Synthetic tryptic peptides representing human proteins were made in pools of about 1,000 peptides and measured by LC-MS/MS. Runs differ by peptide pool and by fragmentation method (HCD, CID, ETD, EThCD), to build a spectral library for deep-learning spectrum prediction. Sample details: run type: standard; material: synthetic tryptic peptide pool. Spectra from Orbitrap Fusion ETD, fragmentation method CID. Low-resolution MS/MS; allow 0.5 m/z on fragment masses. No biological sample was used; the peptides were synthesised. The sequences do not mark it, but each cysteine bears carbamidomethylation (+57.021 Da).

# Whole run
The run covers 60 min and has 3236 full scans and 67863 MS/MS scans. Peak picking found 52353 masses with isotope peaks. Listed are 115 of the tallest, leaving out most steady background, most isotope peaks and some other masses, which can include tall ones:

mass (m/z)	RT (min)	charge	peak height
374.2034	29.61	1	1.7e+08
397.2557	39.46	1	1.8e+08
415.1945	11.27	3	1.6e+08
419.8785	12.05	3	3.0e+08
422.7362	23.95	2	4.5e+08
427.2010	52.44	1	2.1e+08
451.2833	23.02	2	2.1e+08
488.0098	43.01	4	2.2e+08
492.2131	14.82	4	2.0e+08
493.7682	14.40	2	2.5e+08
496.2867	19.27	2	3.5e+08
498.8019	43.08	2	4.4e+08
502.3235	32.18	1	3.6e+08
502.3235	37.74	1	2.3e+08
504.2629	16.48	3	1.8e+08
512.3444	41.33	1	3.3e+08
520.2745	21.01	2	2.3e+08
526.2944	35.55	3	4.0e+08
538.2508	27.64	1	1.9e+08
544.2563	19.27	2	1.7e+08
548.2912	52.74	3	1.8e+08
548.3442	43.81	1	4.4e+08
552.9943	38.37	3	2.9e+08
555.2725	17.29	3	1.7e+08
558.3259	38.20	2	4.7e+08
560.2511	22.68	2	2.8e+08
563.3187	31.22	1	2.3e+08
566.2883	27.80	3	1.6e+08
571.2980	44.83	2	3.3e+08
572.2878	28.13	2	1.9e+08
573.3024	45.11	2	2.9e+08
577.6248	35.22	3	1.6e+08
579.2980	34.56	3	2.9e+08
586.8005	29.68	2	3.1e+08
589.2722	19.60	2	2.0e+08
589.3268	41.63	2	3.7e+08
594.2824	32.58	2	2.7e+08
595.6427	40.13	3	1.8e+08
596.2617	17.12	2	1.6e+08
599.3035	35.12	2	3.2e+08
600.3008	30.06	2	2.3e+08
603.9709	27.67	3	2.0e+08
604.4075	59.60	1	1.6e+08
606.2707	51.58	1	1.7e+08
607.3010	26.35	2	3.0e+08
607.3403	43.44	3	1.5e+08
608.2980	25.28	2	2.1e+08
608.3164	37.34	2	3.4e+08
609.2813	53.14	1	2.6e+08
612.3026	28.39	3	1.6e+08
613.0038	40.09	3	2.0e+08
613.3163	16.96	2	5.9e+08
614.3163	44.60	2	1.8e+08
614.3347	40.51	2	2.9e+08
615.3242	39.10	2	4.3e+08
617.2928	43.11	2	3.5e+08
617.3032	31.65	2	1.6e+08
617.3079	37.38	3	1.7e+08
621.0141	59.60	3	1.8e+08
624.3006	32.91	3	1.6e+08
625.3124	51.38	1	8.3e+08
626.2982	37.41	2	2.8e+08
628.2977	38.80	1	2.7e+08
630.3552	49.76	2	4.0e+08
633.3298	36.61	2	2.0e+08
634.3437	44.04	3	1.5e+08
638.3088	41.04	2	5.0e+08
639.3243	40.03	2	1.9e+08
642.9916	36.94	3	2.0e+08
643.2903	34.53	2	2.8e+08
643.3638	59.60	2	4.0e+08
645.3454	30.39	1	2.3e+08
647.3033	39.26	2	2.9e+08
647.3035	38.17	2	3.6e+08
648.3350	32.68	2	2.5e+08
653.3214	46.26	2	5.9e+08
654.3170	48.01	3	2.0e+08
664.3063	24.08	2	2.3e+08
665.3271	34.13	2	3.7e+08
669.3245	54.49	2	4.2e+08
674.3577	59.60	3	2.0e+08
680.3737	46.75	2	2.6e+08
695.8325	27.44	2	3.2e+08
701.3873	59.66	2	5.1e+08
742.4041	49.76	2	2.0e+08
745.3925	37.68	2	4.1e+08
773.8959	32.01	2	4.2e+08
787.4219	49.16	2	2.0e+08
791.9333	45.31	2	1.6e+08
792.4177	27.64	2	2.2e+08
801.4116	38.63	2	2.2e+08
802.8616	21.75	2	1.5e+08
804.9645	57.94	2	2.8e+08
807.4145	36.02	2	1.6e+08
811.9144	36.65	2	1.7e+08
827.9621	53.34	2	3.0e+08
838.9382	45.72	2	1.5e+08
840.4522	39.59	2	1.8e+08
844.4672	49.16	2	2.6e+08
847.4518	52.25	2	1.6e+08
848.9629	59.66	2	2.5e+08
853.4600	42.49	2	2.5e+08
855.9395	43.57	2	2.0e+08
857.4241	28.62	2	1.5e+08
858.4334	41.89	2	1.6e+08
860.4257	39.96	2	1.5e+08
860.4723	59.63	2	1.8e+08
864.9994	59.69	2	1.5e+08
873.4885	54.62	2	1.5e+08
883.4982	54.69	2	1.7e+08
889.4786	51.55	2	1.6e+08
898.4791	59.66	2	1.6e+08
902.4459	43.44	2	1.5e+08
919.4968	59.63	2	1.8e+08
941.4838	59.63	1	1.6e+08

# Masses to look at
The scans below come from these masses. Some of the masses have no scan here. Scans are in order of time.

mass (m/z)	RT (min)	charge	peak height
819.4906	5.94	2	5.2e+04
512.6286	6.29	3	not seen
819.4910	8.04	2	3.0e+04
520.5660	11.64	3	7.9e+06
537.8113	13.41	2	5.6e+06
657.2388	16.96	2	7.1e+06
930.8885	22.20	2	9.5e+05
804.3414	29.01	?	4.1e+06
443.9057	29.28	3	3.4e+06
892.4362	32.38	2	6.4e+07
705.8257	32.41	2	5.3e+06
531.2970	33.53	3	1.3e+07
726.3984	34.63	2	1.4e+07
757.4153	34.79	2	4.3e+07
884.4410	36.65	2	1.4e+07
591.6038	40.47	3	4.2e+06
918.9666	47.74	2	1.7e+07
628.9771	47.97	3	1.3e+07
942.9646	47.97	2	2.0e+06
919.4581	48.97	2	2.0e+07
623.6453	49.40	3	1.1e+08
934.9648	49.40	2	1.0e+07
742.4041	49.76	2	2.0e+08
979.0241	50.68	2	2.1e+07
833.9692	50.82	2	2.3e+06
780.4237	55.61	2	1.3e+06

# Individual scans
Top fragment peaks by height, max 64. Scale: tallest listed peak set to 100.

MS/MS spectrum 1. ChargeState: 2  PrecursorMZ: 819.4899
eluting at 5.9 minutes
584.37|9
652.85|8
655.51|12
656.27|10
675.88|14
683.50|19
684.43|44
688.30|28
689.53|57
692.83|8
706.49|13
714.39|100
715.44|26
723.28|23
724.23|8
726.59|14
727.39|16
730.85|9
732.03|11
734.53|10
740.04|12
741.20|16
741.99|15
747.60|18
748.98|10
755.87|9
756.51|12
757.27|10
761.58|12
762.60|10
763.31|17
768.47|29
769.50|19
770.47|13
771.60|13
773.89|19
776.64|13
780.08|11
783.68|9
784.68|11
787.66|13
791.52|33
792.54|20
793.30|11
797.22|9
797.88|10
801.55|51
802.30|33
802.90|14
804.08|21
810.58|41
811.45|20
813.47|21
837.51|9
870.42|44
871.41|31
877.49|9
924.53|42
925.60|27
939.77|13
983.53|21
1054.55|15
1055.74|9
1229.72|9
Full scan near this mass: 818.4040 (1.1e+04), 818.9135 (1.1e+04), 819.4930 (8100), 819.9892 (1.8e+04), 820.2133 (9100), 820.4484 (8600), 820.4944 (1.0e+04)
Assignment: LFPLLALGVPLQSNR
Assignment confidence: 0.99
Marked peaks:
| m/z | ion |
|---|---|
| 714.39 | y6 |
| 689.53 | y13++ |
| 870.42 | y8 |
| 924.53 | b9 |
| 810.58 | precursor-H2O++ |
| 871.41 | y8 isotope |
| 768.47 | b7 |
| 925.60 | b9 isotope |
| 715.44 | y6 isotope |
| 813.47 | y7 |
| 983.53 | y9 |
| 769.50 | b7 isotope |
| 1054.55 | y10 |
| 655.51 | b6 |
| 1055.74 | y10 isotope |
| 584.37 | b5 |

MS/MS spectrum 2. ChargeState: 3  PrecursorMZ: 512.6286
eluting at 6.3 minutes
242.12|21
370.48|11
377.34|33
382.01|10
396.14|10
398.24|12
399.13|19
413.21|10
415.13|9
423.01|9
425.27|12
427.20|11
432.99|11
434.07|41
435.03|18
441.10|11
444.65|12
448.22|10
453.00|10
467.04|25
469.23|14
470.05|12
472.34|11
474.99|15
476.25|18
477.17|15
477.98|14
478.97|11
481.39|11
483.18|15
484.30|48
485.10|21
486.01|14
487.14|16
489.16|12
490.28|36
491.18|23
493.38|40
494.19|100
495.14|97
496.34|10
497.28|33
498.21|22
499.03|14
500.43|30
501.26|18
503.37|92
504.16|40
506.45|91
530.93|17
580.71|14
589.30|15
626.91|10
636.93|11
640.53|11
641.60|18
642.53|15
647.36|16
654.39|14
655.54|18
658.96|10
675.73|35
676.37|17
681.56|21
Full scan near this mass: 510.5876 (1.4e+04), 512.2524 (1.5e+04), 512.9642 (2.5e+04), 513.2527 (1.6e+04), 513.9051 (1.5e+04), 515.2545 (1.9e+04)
Assignment: ALRLSTPGPRPSGAR
Assignment confidence: 0.45
Marked peaks:
| m/z | ion |
|---|---|
| 681.56 | b14++ |
| 676.37 | y13++ |
| 487.14 | y5 |

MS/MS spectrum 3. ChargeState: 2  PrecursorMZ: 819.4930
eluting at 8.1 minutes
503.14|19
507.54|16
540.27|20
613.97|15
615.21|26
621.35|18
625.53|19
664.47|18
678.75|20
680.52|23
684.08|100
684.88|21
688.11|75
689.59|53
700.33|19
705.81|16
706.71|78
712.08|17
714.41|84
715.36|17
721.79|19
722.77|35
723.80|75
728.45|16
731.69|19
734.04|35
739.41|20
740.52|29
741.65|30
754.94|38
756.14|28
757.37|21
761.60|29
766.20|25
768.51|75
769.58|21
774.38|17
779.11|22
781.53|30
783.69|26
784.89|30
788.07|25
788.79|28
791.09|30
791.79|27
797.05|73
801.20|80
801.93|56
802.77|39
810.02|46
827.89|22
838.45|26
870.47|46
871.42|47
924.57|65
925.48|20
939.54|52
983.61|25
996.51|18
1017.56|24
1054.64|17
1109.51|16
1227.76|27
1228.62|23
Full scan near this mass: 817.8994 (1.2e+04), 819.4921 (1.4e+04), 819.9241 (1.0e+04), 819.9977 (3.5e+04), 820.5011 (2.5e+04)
Same precursor as scan 1, but 2 min later. Shared peaks include scan 1's b7, b9, y6, y8, y9, y10 and y13++.
Assignment: LFPLLALGVPLQSNR
Assignment confidence: 0.90
Marked peaks:
| m/z | ion |
|---|---|
| 714.41 | y6 |
| 768.51 | b7 |
| 924.57 | b9 |
| 689.59 | y13++ |
| 870.47 | y8 |
| 983.61 | y9 |
| 769.58 | b7 isotope |
| 925.48 | b9 isotope |
| 715.36 | y6 isotope |
| 1054.64 | y10 |

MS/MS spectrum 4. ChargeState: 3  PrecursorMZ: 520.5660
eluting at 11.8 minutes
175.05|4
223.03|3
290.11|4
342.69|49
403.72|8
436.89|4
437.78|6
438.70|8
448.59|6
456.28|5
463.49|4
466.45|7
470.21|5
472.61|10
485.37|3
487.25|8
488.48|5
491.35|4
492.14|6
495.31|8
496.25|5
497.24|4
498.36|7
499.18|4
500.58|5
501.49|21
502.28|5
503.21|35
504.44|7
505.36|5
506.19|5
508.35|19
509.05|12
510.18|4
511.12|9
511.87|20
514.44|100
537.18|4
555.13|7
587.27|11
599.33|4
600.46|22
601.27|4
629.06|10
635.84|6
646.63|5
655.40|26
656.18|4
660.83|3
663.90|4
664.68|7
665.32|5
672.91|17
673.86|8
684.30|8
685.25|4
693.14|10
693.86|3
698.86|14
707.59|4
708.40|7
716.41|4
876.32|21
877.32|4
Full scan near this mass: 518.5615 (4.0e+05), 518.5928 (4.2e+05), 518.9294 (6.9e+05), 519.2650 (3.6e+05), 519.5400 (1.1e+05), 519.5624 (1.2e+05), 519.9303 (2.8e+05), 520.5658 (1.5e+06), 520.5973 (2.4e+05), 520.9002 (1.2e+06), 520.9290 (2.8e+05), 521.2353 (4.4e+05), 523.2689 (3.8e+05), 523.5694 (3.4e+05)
Assignment: SGSEGHPSHPPAEDR
Assignment confidence: 0.99
Marked peaks:
| m/z | ion |
|---|---|
| 514.44 | precursor-H2O+++ |
| 342.69 | y6++ |
| 503.21 | y9++ |
| 600.46 | y11++ |
| 876.32 | b9 |
| 587.27 | y5 |
| 472.61 | y13+++ |
| 693.14 | b14++ |
| 487.25 | b10++ |
| 684.30 | y6 |
| 438.70 | b9++ |
| 708.40 | y13++ |
| 555.13 | b6 |
| 635.84 | b13++ |
| 290.11 | y2 |
| 685.25 | y6 isotope |
| 175.05 | y1 |
| 877.32 | b9 isotope |
| 537.18 | b6-H2O |

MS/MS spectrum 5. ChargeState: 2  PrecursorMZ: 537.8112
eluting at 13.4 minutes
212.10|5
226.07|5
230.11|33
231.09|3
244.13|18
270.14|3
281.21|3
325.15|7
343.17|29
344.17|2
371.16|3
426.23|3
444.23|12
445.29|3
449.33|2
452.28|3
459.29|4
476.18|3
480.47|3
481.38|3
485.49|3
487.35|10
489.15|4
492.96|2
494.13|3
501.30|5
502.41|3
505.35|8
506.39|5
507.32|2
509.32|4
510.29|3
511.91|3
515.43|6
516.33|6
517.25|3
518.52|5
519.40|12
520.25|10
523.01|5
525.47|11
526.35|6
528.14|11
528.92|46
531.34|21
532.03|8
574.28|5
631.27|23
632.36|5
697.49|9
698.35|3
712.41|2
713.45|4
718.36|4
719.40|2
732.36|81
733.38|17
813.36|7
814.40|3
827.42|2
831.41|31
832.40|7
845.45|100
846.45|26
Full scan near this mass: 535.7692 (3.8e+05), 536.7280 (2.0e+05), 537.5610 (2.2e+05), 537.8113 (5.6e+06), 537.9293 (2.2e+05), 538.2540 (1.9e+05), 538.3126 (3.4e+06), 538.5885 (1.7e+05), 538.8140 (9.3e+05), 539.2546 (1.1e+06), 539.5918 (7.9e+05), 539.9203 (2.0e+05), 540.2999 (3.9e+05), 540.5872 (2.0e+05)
Assignment: TKITGGSSVPK
Assignment confidence: 0.99
Marked peaks:
| m/z | ion |
|---|---|
| 845.45 | y9 |
| 732.36 | y8 |
| 528.92 | precursor-H2O++ |
| 230.11 | b2 |
| 831.41 | b9 |
| 343.17 | y3 or b3 |
| 846.45 | y9 isotope |
| 631.27 | y7 |
| 244.13 | y2 |
| 733.38 | y8 isotope |
| 444.23 | b4 |
| 487.35 | y10++ |
| 832.40 | b9 isotope |
| 813.36 | b9-H2O |
| 632.36 | y7 isotope |
| 226.07 | y2-H2O |
| 212.10 | b2-H2O |
| 574.28 | y6 |
| 501.30 | b5 |
| 445.29 | b4 isotope |
| 426.23 | b4-H2O |
| 827.42 | y9-H2O |

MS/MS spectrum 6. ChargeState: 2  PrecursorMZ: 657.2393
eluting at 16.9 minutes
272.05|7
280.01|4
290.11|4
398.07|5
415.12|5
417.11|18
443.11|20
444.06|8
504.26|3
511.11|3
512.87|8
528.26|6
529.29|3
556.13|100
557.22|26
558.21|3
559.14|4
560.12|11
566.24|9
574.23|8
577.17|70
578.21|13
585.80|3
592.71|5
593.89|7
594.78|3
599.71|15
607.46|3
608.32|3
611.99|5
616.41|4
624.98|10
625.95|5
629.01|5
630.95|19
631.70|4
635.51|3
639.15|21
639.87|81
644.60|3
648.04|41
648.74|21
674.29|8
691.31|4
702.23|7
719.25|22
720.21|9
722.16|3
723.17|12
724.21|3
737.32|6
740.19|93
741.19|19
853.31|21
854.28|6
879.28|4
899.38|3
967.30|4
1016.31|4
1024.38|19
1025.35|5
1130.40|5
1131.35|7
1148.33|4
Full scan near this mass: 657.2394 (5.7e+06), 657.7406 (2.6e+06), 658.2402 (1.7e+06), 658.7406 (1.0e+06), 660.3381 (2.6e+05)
Assignment: ECGNLYCHNM[+15.9949]
Assignment confidence: 0.99
Marked peaks:
| m/z | ion |
|---|---|
| 556.13 | b5-H2O |
| 740.19 | y5 |
| 577.17 | y4 |
| 648.04 | precursor-H2O++ |
| 719.25 | b6-H2O |
| 853.31 | y6 |
| 443.11 | b4-H2O |
| 741.19 | y5 isotope |
| 1024.38 | y8 |
| 417.11 | y3 |
| 578.21 | y4 isotope |
| 723.17 | y5-NH3 |
| 560.12 | y4-NH3 |
| 574.23 | b5 |
| 512.87 | y8++ |
| 272.05 | b2-H2O |
| 1131.35 | b9-NH3 |
| 854.28 | y6 isotope |
| 737.32 | b6 |
| 592.71 | y9++ |
| 1130.40 | b9-H2O |
| 1025.35 | y8 isotope |
| 967.30 | y7 |
| 1016.31 | b8-H2O |
| 879.28 | b7-H2O |
| 290.11 | b2 |
| 559.14 | y4-H2O |
| 1148.33 | b9 |
| 280.01 | y2 |
| 724.21 | y5-NH3 isotope |

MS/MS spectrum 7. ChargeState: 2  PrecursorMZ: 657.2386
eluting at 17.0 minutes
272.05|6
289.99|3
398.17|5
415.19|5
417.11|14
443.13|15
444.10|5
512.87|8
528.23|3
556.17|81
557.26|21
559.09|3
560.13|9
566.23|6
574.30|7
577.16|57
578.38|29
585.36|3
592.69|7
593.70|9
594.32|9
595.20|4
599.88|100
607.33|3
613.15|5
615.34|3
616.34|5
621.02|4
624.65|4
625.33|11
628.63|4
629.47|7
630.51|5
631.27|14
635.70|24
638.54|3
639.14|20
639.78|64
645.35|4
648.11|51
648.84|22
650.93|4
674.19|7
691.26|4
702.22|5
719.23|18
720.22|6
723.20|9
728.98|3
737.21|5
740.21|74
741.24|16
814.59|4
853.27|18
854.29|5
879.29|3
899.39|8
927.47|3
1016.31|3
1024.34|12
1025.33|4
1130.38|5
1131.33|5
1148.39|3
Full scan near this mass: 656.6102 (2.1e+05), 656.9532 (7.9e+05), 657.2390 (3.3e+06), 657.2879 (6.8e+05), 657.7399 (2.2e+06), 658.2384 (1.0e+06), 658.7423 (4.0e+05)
Same precursor as scan 6 and at about the same time. The peaks in common include scan 6's b6, b9, y3, y4, y5, y6, y8 and y9++.
Assignment: ECGNLYCHNM[+15.9949]
Assignment confidence: 0.99
Marked peaks:
| m/z | ion |
|---|---|
| 556.17 | b5-H2O |
| 740.21 | y5 |
| 577.16 | y4 |
| 648.11 | precursor-H2O++ |
| 557.26 | b5-H2O isotope |
| 853.27 | y6 |
| 719.23 | b6-H2O |
| 741.24 | y5 isotope |
| 443.13 | b4-H2O |
| 417.11 | y3 |
| 1024.34 | y8 |
| 723.20 | y5-NH3 |
| 560.13 | y4-NH3 |
| 574.30 | b5 |
| 592.69 | y9++ |
| 272.05 | b2-H2O |
| 854.29 | y6 isotope |
| 737.21 | b6 |
| 1131.33 | b9-NH3 |
| 1130.38 | b9-H2O |
| 1025.33 | y8 isotope |
| 289.99 | b2 |
| 1016.31 | b8-H2O |
| 559.09 | y4-H2O |
| 1148.39 | b9 |
| 879.29 | b7-H2O |

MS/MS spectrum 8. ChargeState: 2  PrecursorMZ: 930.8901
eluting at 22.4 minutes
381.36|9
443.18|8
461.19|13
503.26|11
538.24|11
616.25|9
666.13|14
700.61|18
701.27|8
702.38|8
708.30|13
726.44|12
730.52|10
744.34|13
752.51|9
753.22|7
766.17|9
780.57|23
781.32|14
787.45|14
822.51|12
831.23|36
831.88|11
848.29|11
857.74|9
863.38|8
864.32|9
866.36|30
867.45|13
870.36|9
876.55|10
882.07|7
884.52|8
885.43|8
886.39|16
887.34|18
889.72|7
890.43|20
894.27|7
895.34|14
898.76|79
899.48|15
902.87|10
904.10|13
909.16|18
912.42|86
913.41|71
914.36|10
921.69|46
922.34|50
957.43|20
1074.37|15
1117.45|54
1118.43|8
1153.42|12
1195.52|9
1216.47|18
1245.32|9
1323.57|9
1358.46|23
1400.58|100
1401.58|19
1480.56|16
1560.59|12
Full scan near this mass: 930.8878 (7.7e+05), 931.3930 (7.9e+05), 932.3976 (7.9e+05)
Assignment: AQTCPSVCSCSNQFSK
Assignment confidence: 0.99
Marked peaks:
| m/z | ion |
|---|---|
| 1400.58 | y12 |
| 1117.45 | y9 |
| 922.34 | precursor-H2O++ |
| 831.23 | y14++ |
| 957.43 | y8 |
| 1401.58 | y12 isotope |
| 1216.47 | y10 |
| 887.34 | b8-NH3 |
| 886.39 | b8-H2O |
| 1480.56 | b13 |
| 895.34 | y15++ |
| 461.19 | b4 |
| 744.34 | b7 |
| 1560.59 | y13 |
| 381.36 | y3 |
| 870.36 | y7 |
| 443.18 | b4-H2O |
| 1118.43 | y9 isotope |
| 701.27 | y12++ |

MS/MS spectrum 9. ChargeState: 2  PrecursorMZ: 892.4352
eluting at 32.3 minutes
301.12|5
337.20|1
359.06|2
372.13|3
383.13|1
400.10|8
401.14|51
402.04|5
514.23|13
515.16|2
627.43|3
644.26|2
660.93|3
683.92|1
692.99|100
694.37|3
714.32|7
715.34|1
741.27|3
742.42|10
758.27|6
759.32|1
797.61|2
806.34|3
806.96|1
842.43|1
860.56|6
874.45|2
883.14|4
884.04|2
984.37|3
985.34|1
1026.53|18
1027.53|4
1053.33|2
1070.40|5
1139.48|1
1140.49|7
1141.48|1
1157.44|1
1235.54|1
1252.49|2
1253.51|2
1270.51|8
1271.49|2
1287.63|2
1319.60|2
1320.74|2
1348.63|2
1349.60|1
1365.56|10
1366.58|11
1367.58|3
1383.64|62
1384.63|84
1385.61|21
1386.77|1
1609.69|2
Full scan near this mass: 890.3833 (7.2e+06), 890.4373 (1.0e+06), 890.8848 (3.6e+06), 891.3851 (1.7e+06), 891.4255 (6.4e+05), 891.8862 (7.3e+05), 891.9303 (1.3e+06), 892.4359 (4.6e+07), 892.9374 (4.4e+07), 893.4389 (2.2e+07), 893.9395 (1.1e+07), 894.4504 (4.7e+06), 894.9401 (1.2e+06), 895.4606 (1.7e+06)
Assignment: GDQVPM[+15.9949]NPSQSLLPER
Assignment confidence: 0.99
Marked peaks:
| m/z | ion |
|---|---|
| 692.99 | y12++ |
| 1384.63 | y12 |
| 1383.64 | b13 |
| 401.14 | y3 |
| 1385.61 | y12 isotope |
| 1026.53 | y9 |
| 514.23 | y4 |
| 1366.58 | b13-NH3 or y12-H2O |
| 742.42 | y13++ |
| 1365.56 | b13-H2O |
| 400.10 | b4 |
| 714.32 | y6 |
| 758.27 | b7 |
| 1070.40 | b10 |
| 301.12 | b3 |
| 402.04 | y3 isotope |
| 1027.53 | y9 isotope |
| 372.13 | a4 |
| 806.34 | y14++ |
| 741.27 | b7-NH3 |
| 627.43 | y5 |
| 515.16 | y4 isotope |
| 1609.69 | b15 |
| 1252.49 | b12-H2O |
| 644.26 | b6 |
| 1157.44 | b11 |
| 842.43 | y7 |
| 715.34 | y6 isotope |
| 759.32 | b7 isotope |

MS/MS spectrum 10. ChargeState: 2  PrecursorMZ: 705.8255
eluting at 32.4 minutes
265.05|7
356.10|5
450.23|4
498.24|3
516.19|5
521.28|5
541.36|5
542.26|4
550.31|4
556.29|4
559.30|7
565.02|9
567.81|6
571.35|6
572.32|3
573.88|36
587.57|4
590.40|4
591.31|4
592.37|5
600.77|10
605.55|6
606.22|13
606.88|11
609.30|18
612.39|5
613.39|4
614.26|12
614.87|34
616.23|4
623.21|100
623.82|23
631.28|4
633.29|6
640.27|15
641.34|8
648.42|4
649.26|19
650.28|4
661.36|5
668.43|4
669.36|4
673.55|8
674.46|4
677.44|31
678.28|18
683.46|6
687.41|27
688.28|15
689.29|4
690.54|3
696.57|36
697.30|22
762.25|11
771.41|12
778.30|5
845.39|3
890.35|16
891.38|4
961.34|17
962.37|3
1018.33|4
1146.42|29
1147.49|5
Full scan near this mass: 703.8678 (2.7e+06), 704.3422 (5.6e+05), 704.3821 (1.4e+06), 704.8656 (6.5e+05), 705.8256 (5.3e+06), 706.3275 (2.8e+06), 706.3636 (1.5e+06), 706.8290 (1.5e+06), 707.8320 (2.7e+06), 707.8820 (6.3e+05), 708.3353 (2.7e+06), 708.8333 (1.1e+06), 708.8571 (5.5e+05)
Assignment: YFHNAEQAGQVF
Assignment confidence: 0.99
Marked peaks:
| m/z | ion |
|---|---|
| 623.21 | b11++ |
| 573.88 | b10++ |
| 696.57 | precursor-H2O++ |
| 1146.42 | b10 |
| 649.26 | y6 |
| 961.34 | b8 |
| 890.35 | b7 |
| 762.25 | b6 |
| 265.05 | y2 |
| 633.29 | b5 |
| 778.30 | y7 |
| 1147.49 | b10 isotope |
| 521.28 | y5 |
| 650.28 | y6 isotope |
| 891.38 | b7 isotope |
| 631.28 | y6-H2O |
| 1018.33 | b9 |
| 450.23 | y4 |
| 616.23 | b5-NH3 |
| 962.37 | b8 isotope |

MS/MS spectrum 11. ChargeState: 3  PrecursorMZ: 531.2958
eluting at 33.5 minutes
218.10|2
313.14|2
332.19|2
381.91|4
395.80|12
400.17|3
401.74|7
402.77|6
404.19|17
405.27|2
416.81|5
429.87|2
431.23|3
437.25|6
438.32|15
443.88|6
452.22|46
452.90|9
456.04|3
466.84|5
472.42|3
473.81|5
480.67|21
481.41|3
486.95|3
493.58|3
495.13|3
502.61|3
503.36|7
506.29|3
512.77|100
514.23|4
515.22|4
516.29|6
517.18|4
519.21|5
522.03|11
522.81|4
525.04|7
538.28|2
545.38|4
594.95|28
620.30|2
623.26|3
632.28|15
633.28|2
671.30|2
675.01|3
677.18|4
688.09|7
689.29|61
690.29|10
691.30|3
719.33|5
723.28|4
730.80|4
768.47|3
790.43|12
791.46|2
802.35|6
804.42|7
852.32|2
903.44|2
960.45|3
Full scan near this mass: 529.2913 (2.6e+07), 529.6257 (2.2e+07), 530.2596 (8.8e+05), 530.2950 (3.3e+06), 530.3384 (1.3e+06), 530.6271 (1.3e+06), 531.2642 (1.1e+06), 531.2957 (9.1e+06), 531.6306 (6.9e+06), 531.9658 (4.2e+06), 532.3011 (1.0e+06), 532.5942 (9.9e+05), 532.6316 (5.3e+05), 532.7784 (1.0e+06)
Assignment: AHNIIAVALGVEGEAK
Assignment confidence: 0.90
Marked peaks:
| m/z | ion |
|---|---|
| 689.29 | y7 |
| 452.22 | b9++ |
| 594.95 | b12++ |
| 480.67 | b10++ |
| 404.19 | y4 |
| 632.28 | y6 |
| 395.80 | b8++ |
| 790.43 | b8 |
| 522.03 | y11++ or b11-NH3++ |
| 690.29 | y7 isotope |
| 401.74 | y8++ |
| 802.35 | y8 |
| 437.25 | y9++ |
| 719.33 | b7 |
| 960.45 | b10 |
| 218.10 | y2 |
| 633.28 | y6 isotope |
| 671.30 | y7-H2O |
| 791.46 | b8 isotope |
| 405.27 | y4 isotope |
| 903.44 | b9 |
| 620.30 | b6 |

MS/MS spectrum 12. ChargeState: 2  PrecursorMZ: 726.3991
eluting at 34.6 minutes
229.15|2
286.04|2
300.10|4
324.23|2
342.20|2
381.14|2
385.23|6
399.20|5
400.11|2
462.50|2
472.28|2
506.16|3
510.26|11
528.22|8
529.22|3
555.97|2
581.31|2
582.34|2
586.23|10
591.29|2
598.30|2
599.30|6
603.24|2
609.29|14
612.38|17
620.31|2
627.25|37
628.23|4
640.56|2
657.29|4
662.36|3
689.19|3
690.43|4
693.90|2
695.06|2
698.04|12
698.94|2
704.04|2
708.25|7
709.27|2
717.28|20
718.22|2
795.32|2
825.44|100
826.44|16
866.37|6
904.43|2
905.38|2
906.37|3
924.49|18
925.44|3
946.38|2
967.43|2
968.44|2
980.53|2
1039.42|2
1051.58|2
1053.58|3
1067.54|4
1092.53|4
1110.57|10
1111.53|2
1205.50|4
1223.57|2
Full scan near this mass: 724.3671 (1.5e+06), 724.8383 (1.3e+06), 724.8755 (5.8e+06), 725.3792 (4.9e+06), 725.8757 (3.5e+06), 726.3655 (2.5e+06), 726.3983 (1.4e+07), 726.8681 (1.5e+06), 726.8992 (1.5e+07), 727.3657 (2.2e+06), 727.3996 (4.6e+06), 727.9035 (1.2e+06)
Assignment: EVLGEVPAAGGSPLR
Assignment confidence: 0.99
Marked peaks:
| m/z | ion |
|---|---|
| 825.44 | y9 |
| 627.25 | b6 |
| 717.28 | precursor-H2O++ |
| 924.49 | y10 |
| 612.38 | y13++ |
| 826.44 | y9 isotope |
| 609.29 | b6-H2O |
| 510.26 | b5-H2O |
| 1110.57 | y12 |
| 586.23 | y6 |
| 528.22 | b5 |
| 385.23 | y3 |
| 599.30 | a6 |
| 866.37 | b9 |
| 399.20 | b4 |
| 1092.53 | y12-H2O |
| 1067.54 | b12 |
| 657.29 | y7 |
| 628.23 | b6 isotope |
| 925.44 | y10 isotope |
| 1053.58 | y11 |
| 1111.53 | y12 isotope |
| 1039.42 | a12 |
| 795.32 | b8 |
| 472.28 | y4 |
| 400.11 | b4 isotope |

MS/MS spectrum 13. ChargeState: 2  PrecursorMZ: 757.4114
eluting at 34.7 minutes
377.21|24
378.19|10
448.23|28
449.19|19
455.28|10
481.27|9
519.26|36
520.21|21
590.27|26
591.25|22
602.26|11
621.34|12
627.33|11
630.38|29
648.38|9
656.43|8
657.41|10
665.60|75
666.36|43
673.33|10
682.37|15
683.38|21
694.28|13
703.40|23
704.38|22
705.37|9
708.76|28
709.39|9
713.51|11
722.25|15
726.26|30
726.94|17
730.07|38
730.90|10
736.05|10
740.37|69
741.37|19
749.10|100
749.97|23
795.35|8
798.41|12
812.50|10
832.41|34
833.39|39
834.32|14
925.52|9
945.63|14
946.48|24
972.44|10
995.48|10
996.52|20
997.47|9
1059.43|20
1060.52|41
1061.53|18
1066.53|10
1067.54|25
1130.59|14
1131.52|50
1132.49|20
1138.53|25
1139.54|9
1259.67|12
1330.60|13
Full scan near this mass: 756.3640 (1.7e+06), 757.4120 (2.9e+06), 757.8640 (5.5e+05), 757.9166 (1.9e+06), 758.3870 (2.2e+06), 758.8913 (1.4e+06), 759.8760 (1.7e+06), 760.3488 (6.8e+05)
Assignment: ALAQANLELAAATEK
Assignment confidence: 0.99
Marked peaks:
| m/z | ion |
|---|---|
| 665.60 | y13++ |
| 519.26 | y5 |
| 832.41 | y8 |
| 448.23 | y4 |
| 590.27 | y6 |
| 377.21 | y3 |
| 703.40 | y7 |
| 1059.43 | y10 |
| 682.37 | b7 |
| 1130.59 | y11 |
| 945.63 | y9 |
| 455.28 | b5 |
| 995.48 | b10 |
| 1066.53 | b11 |

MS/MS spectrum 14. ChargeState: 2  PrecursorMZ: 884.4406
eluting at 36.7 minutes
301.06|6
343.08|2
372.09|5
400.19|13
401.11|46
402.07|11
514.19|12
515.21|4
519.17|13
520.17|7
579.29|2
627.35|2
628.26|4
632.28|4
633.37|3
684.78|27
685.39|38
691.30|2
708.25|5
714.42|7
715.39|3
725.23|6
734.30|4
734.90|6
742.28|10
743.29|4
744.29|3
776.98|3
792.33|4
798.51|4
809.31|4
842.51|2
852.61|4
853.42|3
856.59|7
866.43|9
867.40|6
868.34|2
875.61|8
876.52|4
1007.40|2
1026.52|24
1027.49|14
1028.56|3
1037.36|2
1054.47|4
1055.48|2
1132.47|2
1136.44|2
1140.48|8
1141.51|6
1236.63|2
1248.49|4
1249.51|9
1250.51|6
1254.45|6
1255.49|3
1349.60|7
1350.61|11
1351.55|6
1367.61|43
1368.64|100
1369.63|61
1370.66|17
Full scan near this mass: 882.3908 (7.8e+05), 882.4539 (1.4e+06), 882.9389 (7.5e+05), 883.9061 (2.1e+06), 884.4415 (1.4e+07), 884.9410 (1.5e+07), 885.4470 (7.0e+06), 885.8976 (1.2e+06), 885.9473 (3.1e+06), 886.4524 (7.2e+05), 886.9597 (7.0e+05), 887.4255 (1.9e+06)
Relative to scan 9, the neutral mass is about 15.99 Da lighter. Shared peaks include scan 9's b3, b4, y3, y4, y5, y6, y7 and y9. Shifted by that mass: that scan's b6 to 628.26, b7 to 742.28, b10 to 1054.47, b13 to 1367.61, y12 to 1368.64.
Assignment: GDQVPMNPSQSLLPER
Assignment confidence: 0.99
Marked peaks:
| m/z | ion |
|---|---|
| 1368.64 | y12 |
| 1369.63 | y12 isotope |
| 401.11 | y3 |
| 1367.61 | b13 |
| 684.78 | y12++ |
| 1026.52 | y9 |
| 1027.49 | y9 isotope |
| 400.19 | b4 |
| 514.19 | y4 |
| 402.07 | y3 isotope |
| 1350.61 | b13-NH3 or y12-H2O |
| 742.28 | b7 |
| 1140.48 | y10 |
| 714.42 | y6 |
| 1349.60 | b13-H2O |
| 301.06 | b3 |
| 725.23 | b7-NH3 |
| 1254.45 | b12 |
| 372.09 | a4 |
| 743.29 | b7 isotope |
| 1054.47 | b10 |
| 628.26 | b6 |
| 798.51 | y14++ |
| 515.21 | y4 isotope |
| 1255.49 | b12 isotope |
| 715.39 | y6 isotope |
| 842.51 | y7 |
| 627.35 | y5 |
| 1055.48 | b10 isotope |
| 1037.36 | b10-NH3 |
| 1236.63 | b12-H2O |

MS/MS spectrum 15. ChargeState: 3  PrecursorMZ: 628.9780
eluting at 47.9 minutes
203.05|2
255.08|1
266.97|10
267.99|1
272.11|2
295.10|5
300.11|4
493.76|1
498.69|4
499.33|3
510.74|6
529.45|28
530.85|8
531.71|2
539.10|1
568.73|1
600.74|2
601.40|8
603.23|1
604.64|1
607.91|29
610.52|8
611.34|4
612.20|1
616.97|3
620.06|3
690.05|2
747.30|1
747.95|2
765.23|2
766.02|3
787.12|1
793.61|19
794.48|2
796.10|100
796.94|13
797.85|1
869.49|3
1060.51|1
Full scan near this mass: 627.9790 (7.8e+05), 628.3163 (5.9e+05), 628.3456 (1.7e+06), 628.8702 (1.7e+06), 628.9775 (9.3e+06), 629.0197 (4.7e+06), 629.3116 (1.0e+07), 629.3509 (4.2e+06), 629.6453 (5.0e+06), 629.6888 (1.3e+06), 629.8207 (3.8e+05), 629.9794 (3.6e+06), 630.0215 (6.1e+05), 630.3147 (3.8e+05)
Assignment: M[+15.9949]FPDLESEFQAAISRK
Assignment confidence: 0.90
Marked peaks:
| m/z | ion |
|---|---|
| 796.10 | y14++ |
| 266.97 | a2 |
| 530.85 | y14+++ |
| 295.10 | b2 |
| 498.69 | y13+++ |
| 869.49 | y15++ |
| 690.05 | y12++ |

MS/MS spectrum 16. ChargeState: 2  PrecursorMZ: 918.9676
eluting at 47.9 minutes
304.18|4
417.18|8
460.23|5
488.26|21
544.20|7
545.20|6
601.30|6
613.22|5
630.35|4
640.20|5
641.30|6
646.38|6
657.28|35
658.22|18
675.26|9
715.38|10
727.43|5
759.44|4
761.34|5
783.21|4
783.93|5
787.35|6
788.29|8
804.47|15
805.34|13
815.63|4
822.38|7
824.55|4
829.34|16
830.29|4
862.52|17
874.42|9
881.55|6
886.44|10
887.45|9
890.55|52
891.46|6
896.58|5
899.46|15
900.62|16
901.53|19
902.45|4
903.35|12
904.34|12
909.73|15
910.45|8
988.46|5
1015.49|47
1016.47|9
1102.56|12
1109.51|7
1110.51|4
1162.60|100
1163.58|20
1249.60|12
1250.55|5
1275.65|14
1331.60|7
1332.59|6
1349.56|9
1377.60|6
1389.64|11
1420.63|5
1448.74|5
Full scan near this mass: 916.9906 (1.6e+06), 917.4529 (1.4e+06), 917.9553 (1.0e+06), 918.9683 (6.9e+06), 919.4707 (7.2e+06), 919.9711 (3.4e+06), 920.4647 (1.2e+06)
Assignment: ENGFNIFVSNNIALER
Assignment confidence: 0.99
Marked peaks:
| m/z | ion |
|---|---|
| 1162.60 | y10 |
| 1015.49 | y9 |
| 657.28 | b6-H2O |
| 488.26 | y4 |
| 1163.58 | y10 isotope |
| 829.34 | y7 |
| 899.46 | y8-NH3 |
| 909.73 | precursor-H2O++ |
| 1275.65 | y11 |
| 903.35 | b8-H2O |
| 1389.64 | y12 |
| 715.38 | y6 |
| 1016.47 | y9 isotope |
| 1349.56 | b12 |
| 675.26 | b6 |
| 417.18 | y3 |
| 1331.60 | b12-H2O |
| 544.20 | b5-H2O |
| 822.38 | b7 |
| 601.30 | y5 |
| 1420.63 | b13 |
| 304.18 | y2 |
| 830.29 | y7 isotope |

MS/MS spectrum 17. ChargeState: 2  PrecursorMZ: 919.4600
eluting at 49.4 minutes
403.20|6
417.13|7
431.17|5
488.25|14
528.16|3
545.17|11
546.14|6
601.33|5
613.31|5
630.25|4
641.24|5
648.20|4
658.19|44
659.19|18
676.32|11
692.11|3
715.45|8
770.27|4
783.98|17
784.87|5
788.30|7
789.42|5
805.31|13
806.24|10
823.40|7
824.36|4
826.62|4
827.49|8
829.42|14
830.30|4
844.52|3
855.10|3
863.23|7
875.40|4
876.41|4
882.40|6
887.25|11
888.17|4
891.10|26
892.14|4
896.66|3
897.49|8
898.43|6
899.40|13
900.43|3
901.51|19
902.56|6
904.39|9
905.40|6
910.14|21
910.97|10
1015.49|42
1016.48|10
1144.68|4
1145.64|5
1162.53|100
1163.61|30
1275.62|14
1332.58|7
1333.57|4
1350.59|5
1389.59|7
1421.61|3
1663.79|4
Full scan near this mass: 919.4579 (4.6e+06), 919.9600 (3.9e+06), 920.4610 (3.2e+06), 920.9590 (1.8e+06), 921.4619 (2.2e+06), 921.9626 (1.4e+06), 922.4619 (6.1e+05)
Relative to scan 16, this peptide measures about 0.98 Da heavier. Recurring here: that scan's y4, y5, y6, y7, y9, y10, y11 and y12.
Assignment: EN[+0.9840]GFNIFVSNNIALER
Assignment confidence: 0.98
Marked peaks:
| m/z | ion |
|---|---|
| 1162.53 | y10 |
| 658.19 | b6-H2O |
| 1015.49 | y9 |
| 1163.61 | y10 isotope |
| 910.14 | precursor-H2O++ |
| 1275.62 | y11 |
| 829.42 | y7 |
| 488.25 | y4 |
| 899.40 | y8-NH3 |
| 805.31 | b7-H2O |
| 545.17 | b5-H2O |
| 676.32 | b6 |
| 1016.48 | y9 isotope |
| 904.39 | b8-H2O |
| 715.45 | y6 |
| 823.40 | b7 |
| 417.13 | y3 |
| 1332.58 | b12-H2O |
| 1389.59 | y12 |
| 1145.64 | y10-NH3 |
| 1350.59 | b12 |
| 601.33 | y5 |
| 431.17 | b4-H2O |
| 830.30 | y7 isotope |
| 648.20 | a6 |
| 824.36 | b7 isotope |
| 1144.68 | y10-H2O |
| 1663.79 | b15 |
| 1421.61 | b13 |
| 855.10 | y15++ |
| 900.43 | y8-NH3 isotope |

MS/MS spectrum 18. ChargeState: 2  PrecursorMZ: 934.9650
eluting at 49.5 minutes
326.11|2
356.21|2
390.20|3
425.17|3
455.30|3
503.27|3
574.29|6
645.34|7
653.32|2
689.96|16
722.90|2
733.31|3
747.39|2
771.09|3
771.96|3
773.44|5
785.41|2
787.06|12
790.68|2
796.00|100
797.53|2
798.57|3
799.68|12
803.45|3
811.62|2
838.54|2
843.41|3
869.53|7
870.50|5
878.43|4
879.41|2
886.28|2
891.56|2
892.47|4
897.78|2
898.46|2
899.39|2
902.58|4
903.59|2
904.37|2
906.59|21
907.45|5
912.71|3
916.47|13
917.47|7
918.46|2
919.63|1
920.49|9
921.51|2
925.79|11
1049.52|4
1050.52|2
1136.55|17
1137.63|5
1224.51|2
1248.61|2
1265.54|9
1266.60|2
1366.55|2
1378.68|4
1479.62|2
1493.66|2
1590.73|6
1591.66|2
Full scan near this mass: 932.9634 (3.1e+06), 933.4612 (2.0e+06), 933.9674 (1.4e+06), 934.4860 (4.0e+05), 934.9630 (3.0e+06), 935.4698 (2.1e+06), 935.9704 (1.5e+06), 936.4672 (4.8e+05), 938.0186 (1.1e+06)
Compared with scan 15, this peptide measures about 16.00 Da lighter. Shared peaks include that scan's y12++, y14++ and y15++.
Assignment: MFPDLESEFQAAISRK
Assignment confidence: 0.99
Marked peaks:
| m/z | ion |
|---|---|
| 796.00 | y14++ |
| 1136.55 | y10 |
| 689.96 | y12++ |
| 787.06 | y14-H2O++ |
| 925.79 | precursor-H2O++ |
| 920.49 | y8 |
| 1265.54 | y11 |
| 645.34 | y6 |
| 869.53 | y15++ |
| 1590.73 | y14 |
| 574.29 | y5 |
| 773.44 | y7 |
| 1137.63 | y10 isotope |
| 902.58 | y8-H2O |
| 1378.68 | y12 |
| 1049.52 | y9 |
| 503.27 | y4 |
| 390.20 | y3 |
| 733.31 | b6 |
| 903.59 | y8-H2O isotope |
| 1493.66 | y13 |
| 1266.60 | y11 isotope |
| 1366.55 | b12 |
| 921.51 | y8 isotope |
| 1591.66 | y14 isotope |
| 1479.62 | b13 |
| 1050.52 | y9 isotope |
| 1224.51 | b10 |

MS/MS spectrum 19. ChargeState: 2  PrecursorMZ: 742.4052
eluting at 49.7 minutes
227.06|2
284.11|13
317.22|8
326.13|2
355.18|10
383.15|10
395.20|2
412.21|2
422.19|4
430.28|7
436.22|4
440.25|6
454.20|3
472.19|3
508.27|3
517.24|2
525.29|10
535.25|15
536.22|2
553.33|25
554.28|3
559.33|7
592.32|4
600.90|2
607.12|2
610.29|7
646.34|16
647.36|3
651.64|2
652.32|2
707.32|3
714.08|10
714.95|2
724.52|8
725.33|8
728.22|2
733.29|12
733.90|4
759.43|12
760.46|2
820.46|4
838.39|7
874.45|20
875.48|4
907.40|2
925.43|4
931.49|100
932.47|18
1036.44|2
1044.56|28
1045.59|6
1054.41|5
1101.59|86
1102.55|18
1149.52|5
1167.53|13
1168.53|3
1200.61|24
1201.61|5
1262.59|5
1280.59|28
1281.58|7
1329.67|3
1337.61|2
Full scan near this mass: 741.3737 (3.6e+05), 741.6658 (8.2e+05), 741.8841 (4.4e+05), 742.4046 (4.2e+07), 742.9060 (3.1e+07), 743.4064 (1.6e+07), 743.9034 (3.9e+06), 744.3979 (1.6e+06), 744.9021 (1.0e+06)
Assignment: GPEVGLGDLSEIIGK
Assignment confidence: 0.99
Marked peaks:
| m/z | ion |
|---|---|
| 931.49 | y9 |
| 1101.59 | y11 |
| 1044.56 | y10 |
| 1280.59 | b13 |
| 553.33 | b6 |
| 1200.61 | y12 |
| 874.45 | y8 |
| 932.47 | y9 isotope |
| 1102.55 | y11 isotope |
| 646.34 | y6 |
| 535.25 | b6-H2O |
| 1167.53 | b12 |
| 284.11 | b3 |
| 733.29 | precursor-H2O++ |
| 759.43 | y7 |
| 355.18 | a4 |
| 383.15 | b4 |
| 525.29 | a6 |
| 714.08 | y14++ |
| 317.22 | y3 |
| 725.33 | b8 |
| 1281.58 | b13 isotope |
| 610.29 | b7 |
| 838.39 | b9 |
| 559.33 | y5 |
| 430.28 | y4 |
| 440.25 | b5 |
| 1045.59 | y10 isotope |
| 1054.41 | b11 |
| 1262.59 | b13-H2O |
| 1149.52 | b12-H2O |
| 1201.61 | y12 isotope |
| 925.43 | b10 |
| 592.32 | b7-H2O |
| 820.46 | b9-H2O |
| 875.48 | y8 isotope |
| 422.19 | b5-H2O |
| 707.32 | b8-H2O |
| 1329.67 | y13 |
| 1168.53 | b12 isotope |
| 554.28 | b6 isotope |
| 647.36 | y6 isotope |
| 1337.61 | b14 |
| 1036.44 | b11-H2O |
| 760.46 | y7 isotope |
| 600.90 | y12++ |
| 907.40 | b10-H2O |

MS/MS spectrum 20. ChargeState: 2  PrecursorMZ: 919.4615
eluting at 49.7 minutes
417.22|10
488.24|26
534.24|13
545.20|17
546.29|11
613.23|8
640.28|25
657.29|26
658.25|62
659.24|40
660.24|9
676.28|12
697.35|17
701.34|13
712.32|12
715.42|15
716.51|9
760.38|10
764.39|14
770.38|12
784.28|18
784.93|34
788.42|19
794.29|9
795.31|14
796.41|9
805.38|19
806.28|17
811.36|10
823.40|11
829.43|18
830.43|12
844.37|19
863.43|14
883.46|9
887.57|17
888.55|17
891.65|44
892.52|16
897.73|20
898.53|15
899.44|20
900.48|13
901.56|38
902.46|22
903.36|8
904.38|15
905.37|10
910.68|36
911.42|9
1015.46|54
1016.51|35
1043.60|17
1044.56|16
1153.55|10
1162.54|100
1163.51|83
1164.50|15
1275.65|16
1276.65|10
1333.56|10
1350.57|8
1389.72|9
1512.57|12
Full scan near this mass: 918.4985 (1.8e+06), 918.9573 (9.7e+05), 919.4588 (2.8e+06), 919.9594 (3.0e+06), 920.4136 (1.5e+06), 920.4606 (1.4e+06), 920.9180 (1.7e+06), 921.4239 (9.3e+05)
Same precursor as scan 17 and at about the same time. Recurring here: scan 17's y3, y4, y6, y7, y9, y10, y11 and y12.
Assignment: EN[+0.9840]GFNIFVSNNIALER
Assignment confidence: 0.98
Marked peaks:
| m/z | ion |
|---|---|
| 1162.54 | y10 |
| 1163.51 | y10 isotope |
| 658.25 | b6-H2O |
| 1015.46 | y9 |
| 910.68 | precursor-H2O++ |
| 1016.51 | y9 isotope |
| 488.24 | y4 |
| 899.44 | y8-NH3 |
| 805.38 | b7-H2O |
| 829.43 | y7 |
| 697.35 | y6-H2O |
| 545.20 | b5-H2O |
| 1275.65 | y11 |
| 715.42 | y6 |
| 904.38 | b8-H2O |
| 795.31 | a7 |
| 900.48 | y8-NH3 isotope |
| 676.28 | b6 |
| 830.43 | y7 isotope |
| 823.40 | b7 |
| 1333.56 | b12-NH3 |
| 417.22 | y3 |
| 1276.65 | y11 isotope |
| 811.36 | y7-H2O |
| 716.51 | y6 isotope |
| 1389.72 | y12 |
| 1350.57 | b12 |

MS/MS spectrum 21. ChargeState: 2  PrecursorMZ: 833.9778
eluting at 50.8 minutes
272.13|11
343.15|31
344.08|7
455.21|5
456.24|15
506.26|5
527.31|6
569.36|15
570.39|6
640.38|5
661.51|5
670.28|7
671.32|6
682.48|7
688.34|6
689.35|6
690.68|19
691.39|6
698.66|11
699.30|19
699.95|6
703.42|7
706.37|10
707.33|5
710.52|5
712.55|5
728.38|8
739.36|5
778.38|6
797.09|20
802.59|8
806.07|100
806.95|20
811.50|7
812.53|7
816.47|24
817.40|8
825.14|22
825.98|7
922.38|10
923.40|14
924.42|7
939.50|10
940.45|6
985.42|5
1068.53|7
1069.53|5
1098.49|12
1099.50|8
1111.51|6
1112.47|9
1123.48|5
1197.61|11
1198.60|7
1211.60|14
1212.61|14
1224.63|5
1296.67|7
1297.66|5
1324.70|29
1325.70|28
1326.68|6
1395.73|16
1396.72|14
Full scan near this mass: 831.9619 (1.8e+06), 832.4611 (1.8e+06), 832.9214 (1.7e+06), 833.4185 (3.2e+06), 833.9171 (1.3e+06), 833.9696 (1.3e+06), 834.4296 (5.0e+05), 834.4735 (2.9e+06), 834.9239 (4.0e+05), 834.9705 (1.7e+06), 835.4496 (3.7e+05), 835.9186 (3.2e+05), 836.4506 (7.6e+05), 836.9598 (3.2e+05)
Assignment: TGIVVEEGAEILLAPR
Assignment confidence: 0.90
Marked peaks:
| m/z | ion |
|---|---|
| 343.15 | y3 |
| 1324.70 | b13 |
| 1325.70 | b13 isotope |
| 825.14 | precursor-H2O++ |
| 1395.73 | y13 or b14 |
| 569.36 | y5 |
| 456.24 | y4 |
| 1211.60 | b12 |
| 1098.49 | b11 |
| 698.66 | y13++ |
| 1197.61 | y11 |
| 272.13 | y2 or b3 |
| 939.50 | y9 |
| 728.38 | b7 |
| 1099.50 | b11 isotope |
| 1198.60 | y11 isotope |
| 682.48 | y6 |
| 811.50 | y7 |
| 1068.53 | y10 |
| 570.39 | y5 isotope |
| 940.45 | y9 isotope |
| 1069.53 | y10 isotope |
| 985.42 | b10 |

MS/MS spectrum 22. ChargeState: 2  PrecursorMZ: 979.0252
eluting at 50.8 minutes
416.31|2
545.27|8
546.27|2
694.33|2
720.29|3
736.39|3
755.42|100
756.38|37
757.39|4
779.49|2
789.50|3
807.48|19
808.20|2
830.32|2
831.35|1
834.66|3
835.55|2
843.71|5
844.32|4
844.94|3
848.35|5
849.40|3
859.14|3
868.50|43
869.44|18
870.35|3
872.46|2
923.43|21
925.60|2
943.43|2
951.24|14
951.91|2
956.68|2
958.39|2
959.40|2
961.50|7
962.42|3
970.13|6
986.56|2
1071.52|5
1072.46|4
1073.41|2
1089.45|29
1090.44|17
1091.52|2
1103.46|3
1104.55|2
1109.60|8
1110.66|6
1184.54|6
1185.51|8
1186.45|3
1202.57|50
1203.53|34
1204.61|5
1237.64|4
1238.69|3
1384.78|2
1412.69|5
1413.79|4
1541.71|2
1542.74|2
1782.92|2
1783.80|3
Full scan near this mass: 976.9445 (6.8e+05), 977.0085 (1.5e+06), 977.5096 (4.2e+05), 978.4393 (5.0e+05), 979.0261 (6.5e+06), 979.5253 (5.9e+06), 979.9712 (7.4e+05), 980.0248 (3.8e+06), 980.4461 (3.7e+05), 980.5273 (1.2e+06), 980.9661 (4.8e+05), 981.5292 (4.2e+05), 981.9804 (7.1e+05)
Assignment: AAVTDDFQQILPIEQLR
Assignment confidence: 0.99
Marked peaks:
| m/z | ion |
|---|---|
| 755.42 | y6 |
| 1202.57 | b11 |
| 868.50 | y7 |
| 756.38 | y6 isotope |
| 1203.53 | b11 isotope |
| 1089.45 | b10 |
| 869.44 | y7 isotope |
| 1090.44 | b10 isotope |
| 545.27 | y4 |
| 1109.60 | y9 |
| 1185.51 | b11-NH3 |
| 970.13 | precursor-H2O++ |
| 1184.54 | b11-H2O |
| 1110.66 | y9 isotope |
| 848.35 | b8 |
| 1412.69 | b13 |
| 1071.52 | b10-H2O |
| 1237.64 | y10 |
| 1413.79 | b13 isotope |
| 1238.69 | y10 isotope |
| 849.40 | b8 isotope |
| 1186.45 | b11-NH3 isotope |
| 720.29 | b7 |
| 416.31 | y3 |
| 1384.78 | y11 |
| 1541.71 | b14 |
| 958.39 | b9-H2O |
| 1542.74 | b14 isotope |
| 1782.92 | b16 |
| 830.32 | b8-H2O |
| 546.27 | y4 isotope |

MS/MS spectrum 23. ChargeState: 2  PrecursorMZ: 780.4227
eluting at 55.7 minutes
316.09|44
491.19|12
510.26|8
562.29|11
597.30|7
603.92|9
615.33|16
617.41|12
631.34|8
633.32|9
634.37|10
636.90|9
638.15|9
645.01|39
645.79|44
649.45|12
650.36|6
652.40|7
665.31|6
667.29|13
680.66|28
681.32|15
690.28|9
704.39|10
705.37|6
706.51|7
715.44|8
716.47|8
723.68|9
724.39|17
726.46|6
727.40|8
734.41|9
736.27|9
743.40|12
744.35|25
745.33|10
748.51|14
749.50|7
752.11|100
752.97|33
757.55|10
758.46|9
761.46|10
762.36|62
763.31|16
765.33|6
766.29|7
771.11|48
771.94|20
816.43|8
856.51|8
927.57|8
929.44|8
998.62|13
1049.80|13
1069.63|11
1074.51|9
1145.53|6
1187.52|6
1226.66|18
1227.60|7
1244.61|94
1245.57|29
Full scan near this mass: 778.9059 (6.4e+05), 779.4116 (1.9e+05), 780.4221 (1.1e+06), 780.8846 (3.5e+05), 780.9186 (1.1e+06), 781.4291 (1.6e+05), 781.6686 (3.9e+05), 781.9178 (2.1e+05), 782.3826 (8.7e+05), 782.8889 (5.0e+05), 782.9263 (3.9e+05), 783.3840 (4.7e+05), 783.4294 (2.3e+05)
Assignment: LLSLGFLAQDSVPAE
Assignment confidence: 0.90
Marked peaks:
| m/z | ion |
|---|---|
| 1244.61 | b12 |
| 771.11 | precursor-H2O++ |
| 316.09 | y3 |
| 1245.57 | b12 isotope |
| 744.35 | b7 |
| 1226.66 | b12-H2O |
| 617.41 | y6 |
| 631.34 | b6 |
| 816.43 | y8 |
| 929.44 | y9 |
| 726.46 | b7-H2O |
| 1145.53 | b11 |

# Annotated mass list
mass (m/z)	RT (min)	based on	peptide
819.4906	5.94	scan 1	LFPLLALGVPLQSNR
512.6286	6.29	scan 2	ALRLSTPGPRPSGAR (only a guess)
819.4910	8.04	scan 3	LFPLLALGVPLQSNR
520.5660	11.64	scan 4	SGSEGHPSHPPAEDR
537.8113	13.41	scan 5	TKITGGSSVPK
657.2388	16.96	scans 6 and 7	ECGNLYCHNM[+15.9949]
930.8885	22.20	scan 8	AQTCPSVCSCSNQFSK
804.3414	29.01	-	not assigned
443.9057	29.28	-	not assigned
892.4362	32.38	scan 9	GDQVPM[+15.9949]NPSQSLLPER
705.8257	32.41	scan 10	YFHNAEQAGQVF
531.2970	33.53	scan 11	AHNIIAVALGVEGEAK
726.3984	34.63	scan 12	EVLGEVPAAGGSPLR
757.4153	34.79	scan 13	ALAQANLELAAATEK
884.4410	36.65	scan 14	GDQVPMNPSQSLLPER
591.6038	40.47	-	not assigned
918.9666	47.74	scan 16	ENGFNIFVSNNIALER
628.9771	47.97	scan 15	M[+15.9949]FPDLESEFQAAISRK
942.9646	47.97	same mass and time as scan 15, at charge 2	M[+15.9949]FPDLESEFQAAISRK
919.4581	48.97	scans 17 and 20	EN[+0.9840]GFNIFVSNNIALER
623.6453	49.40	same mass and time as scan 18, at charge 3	MFPDLESEFQAAISRK
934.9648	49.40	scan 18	MFPDLESEFQAAISRK
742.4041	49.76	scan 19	GPEVGLGDLSEIIGK
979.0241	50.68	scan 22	AAVTDDFQQILPIEQLR
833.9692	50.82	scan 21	TGIVVEEGAEILLAPR
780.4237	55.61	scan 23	LLSLGFLAQDSVPAE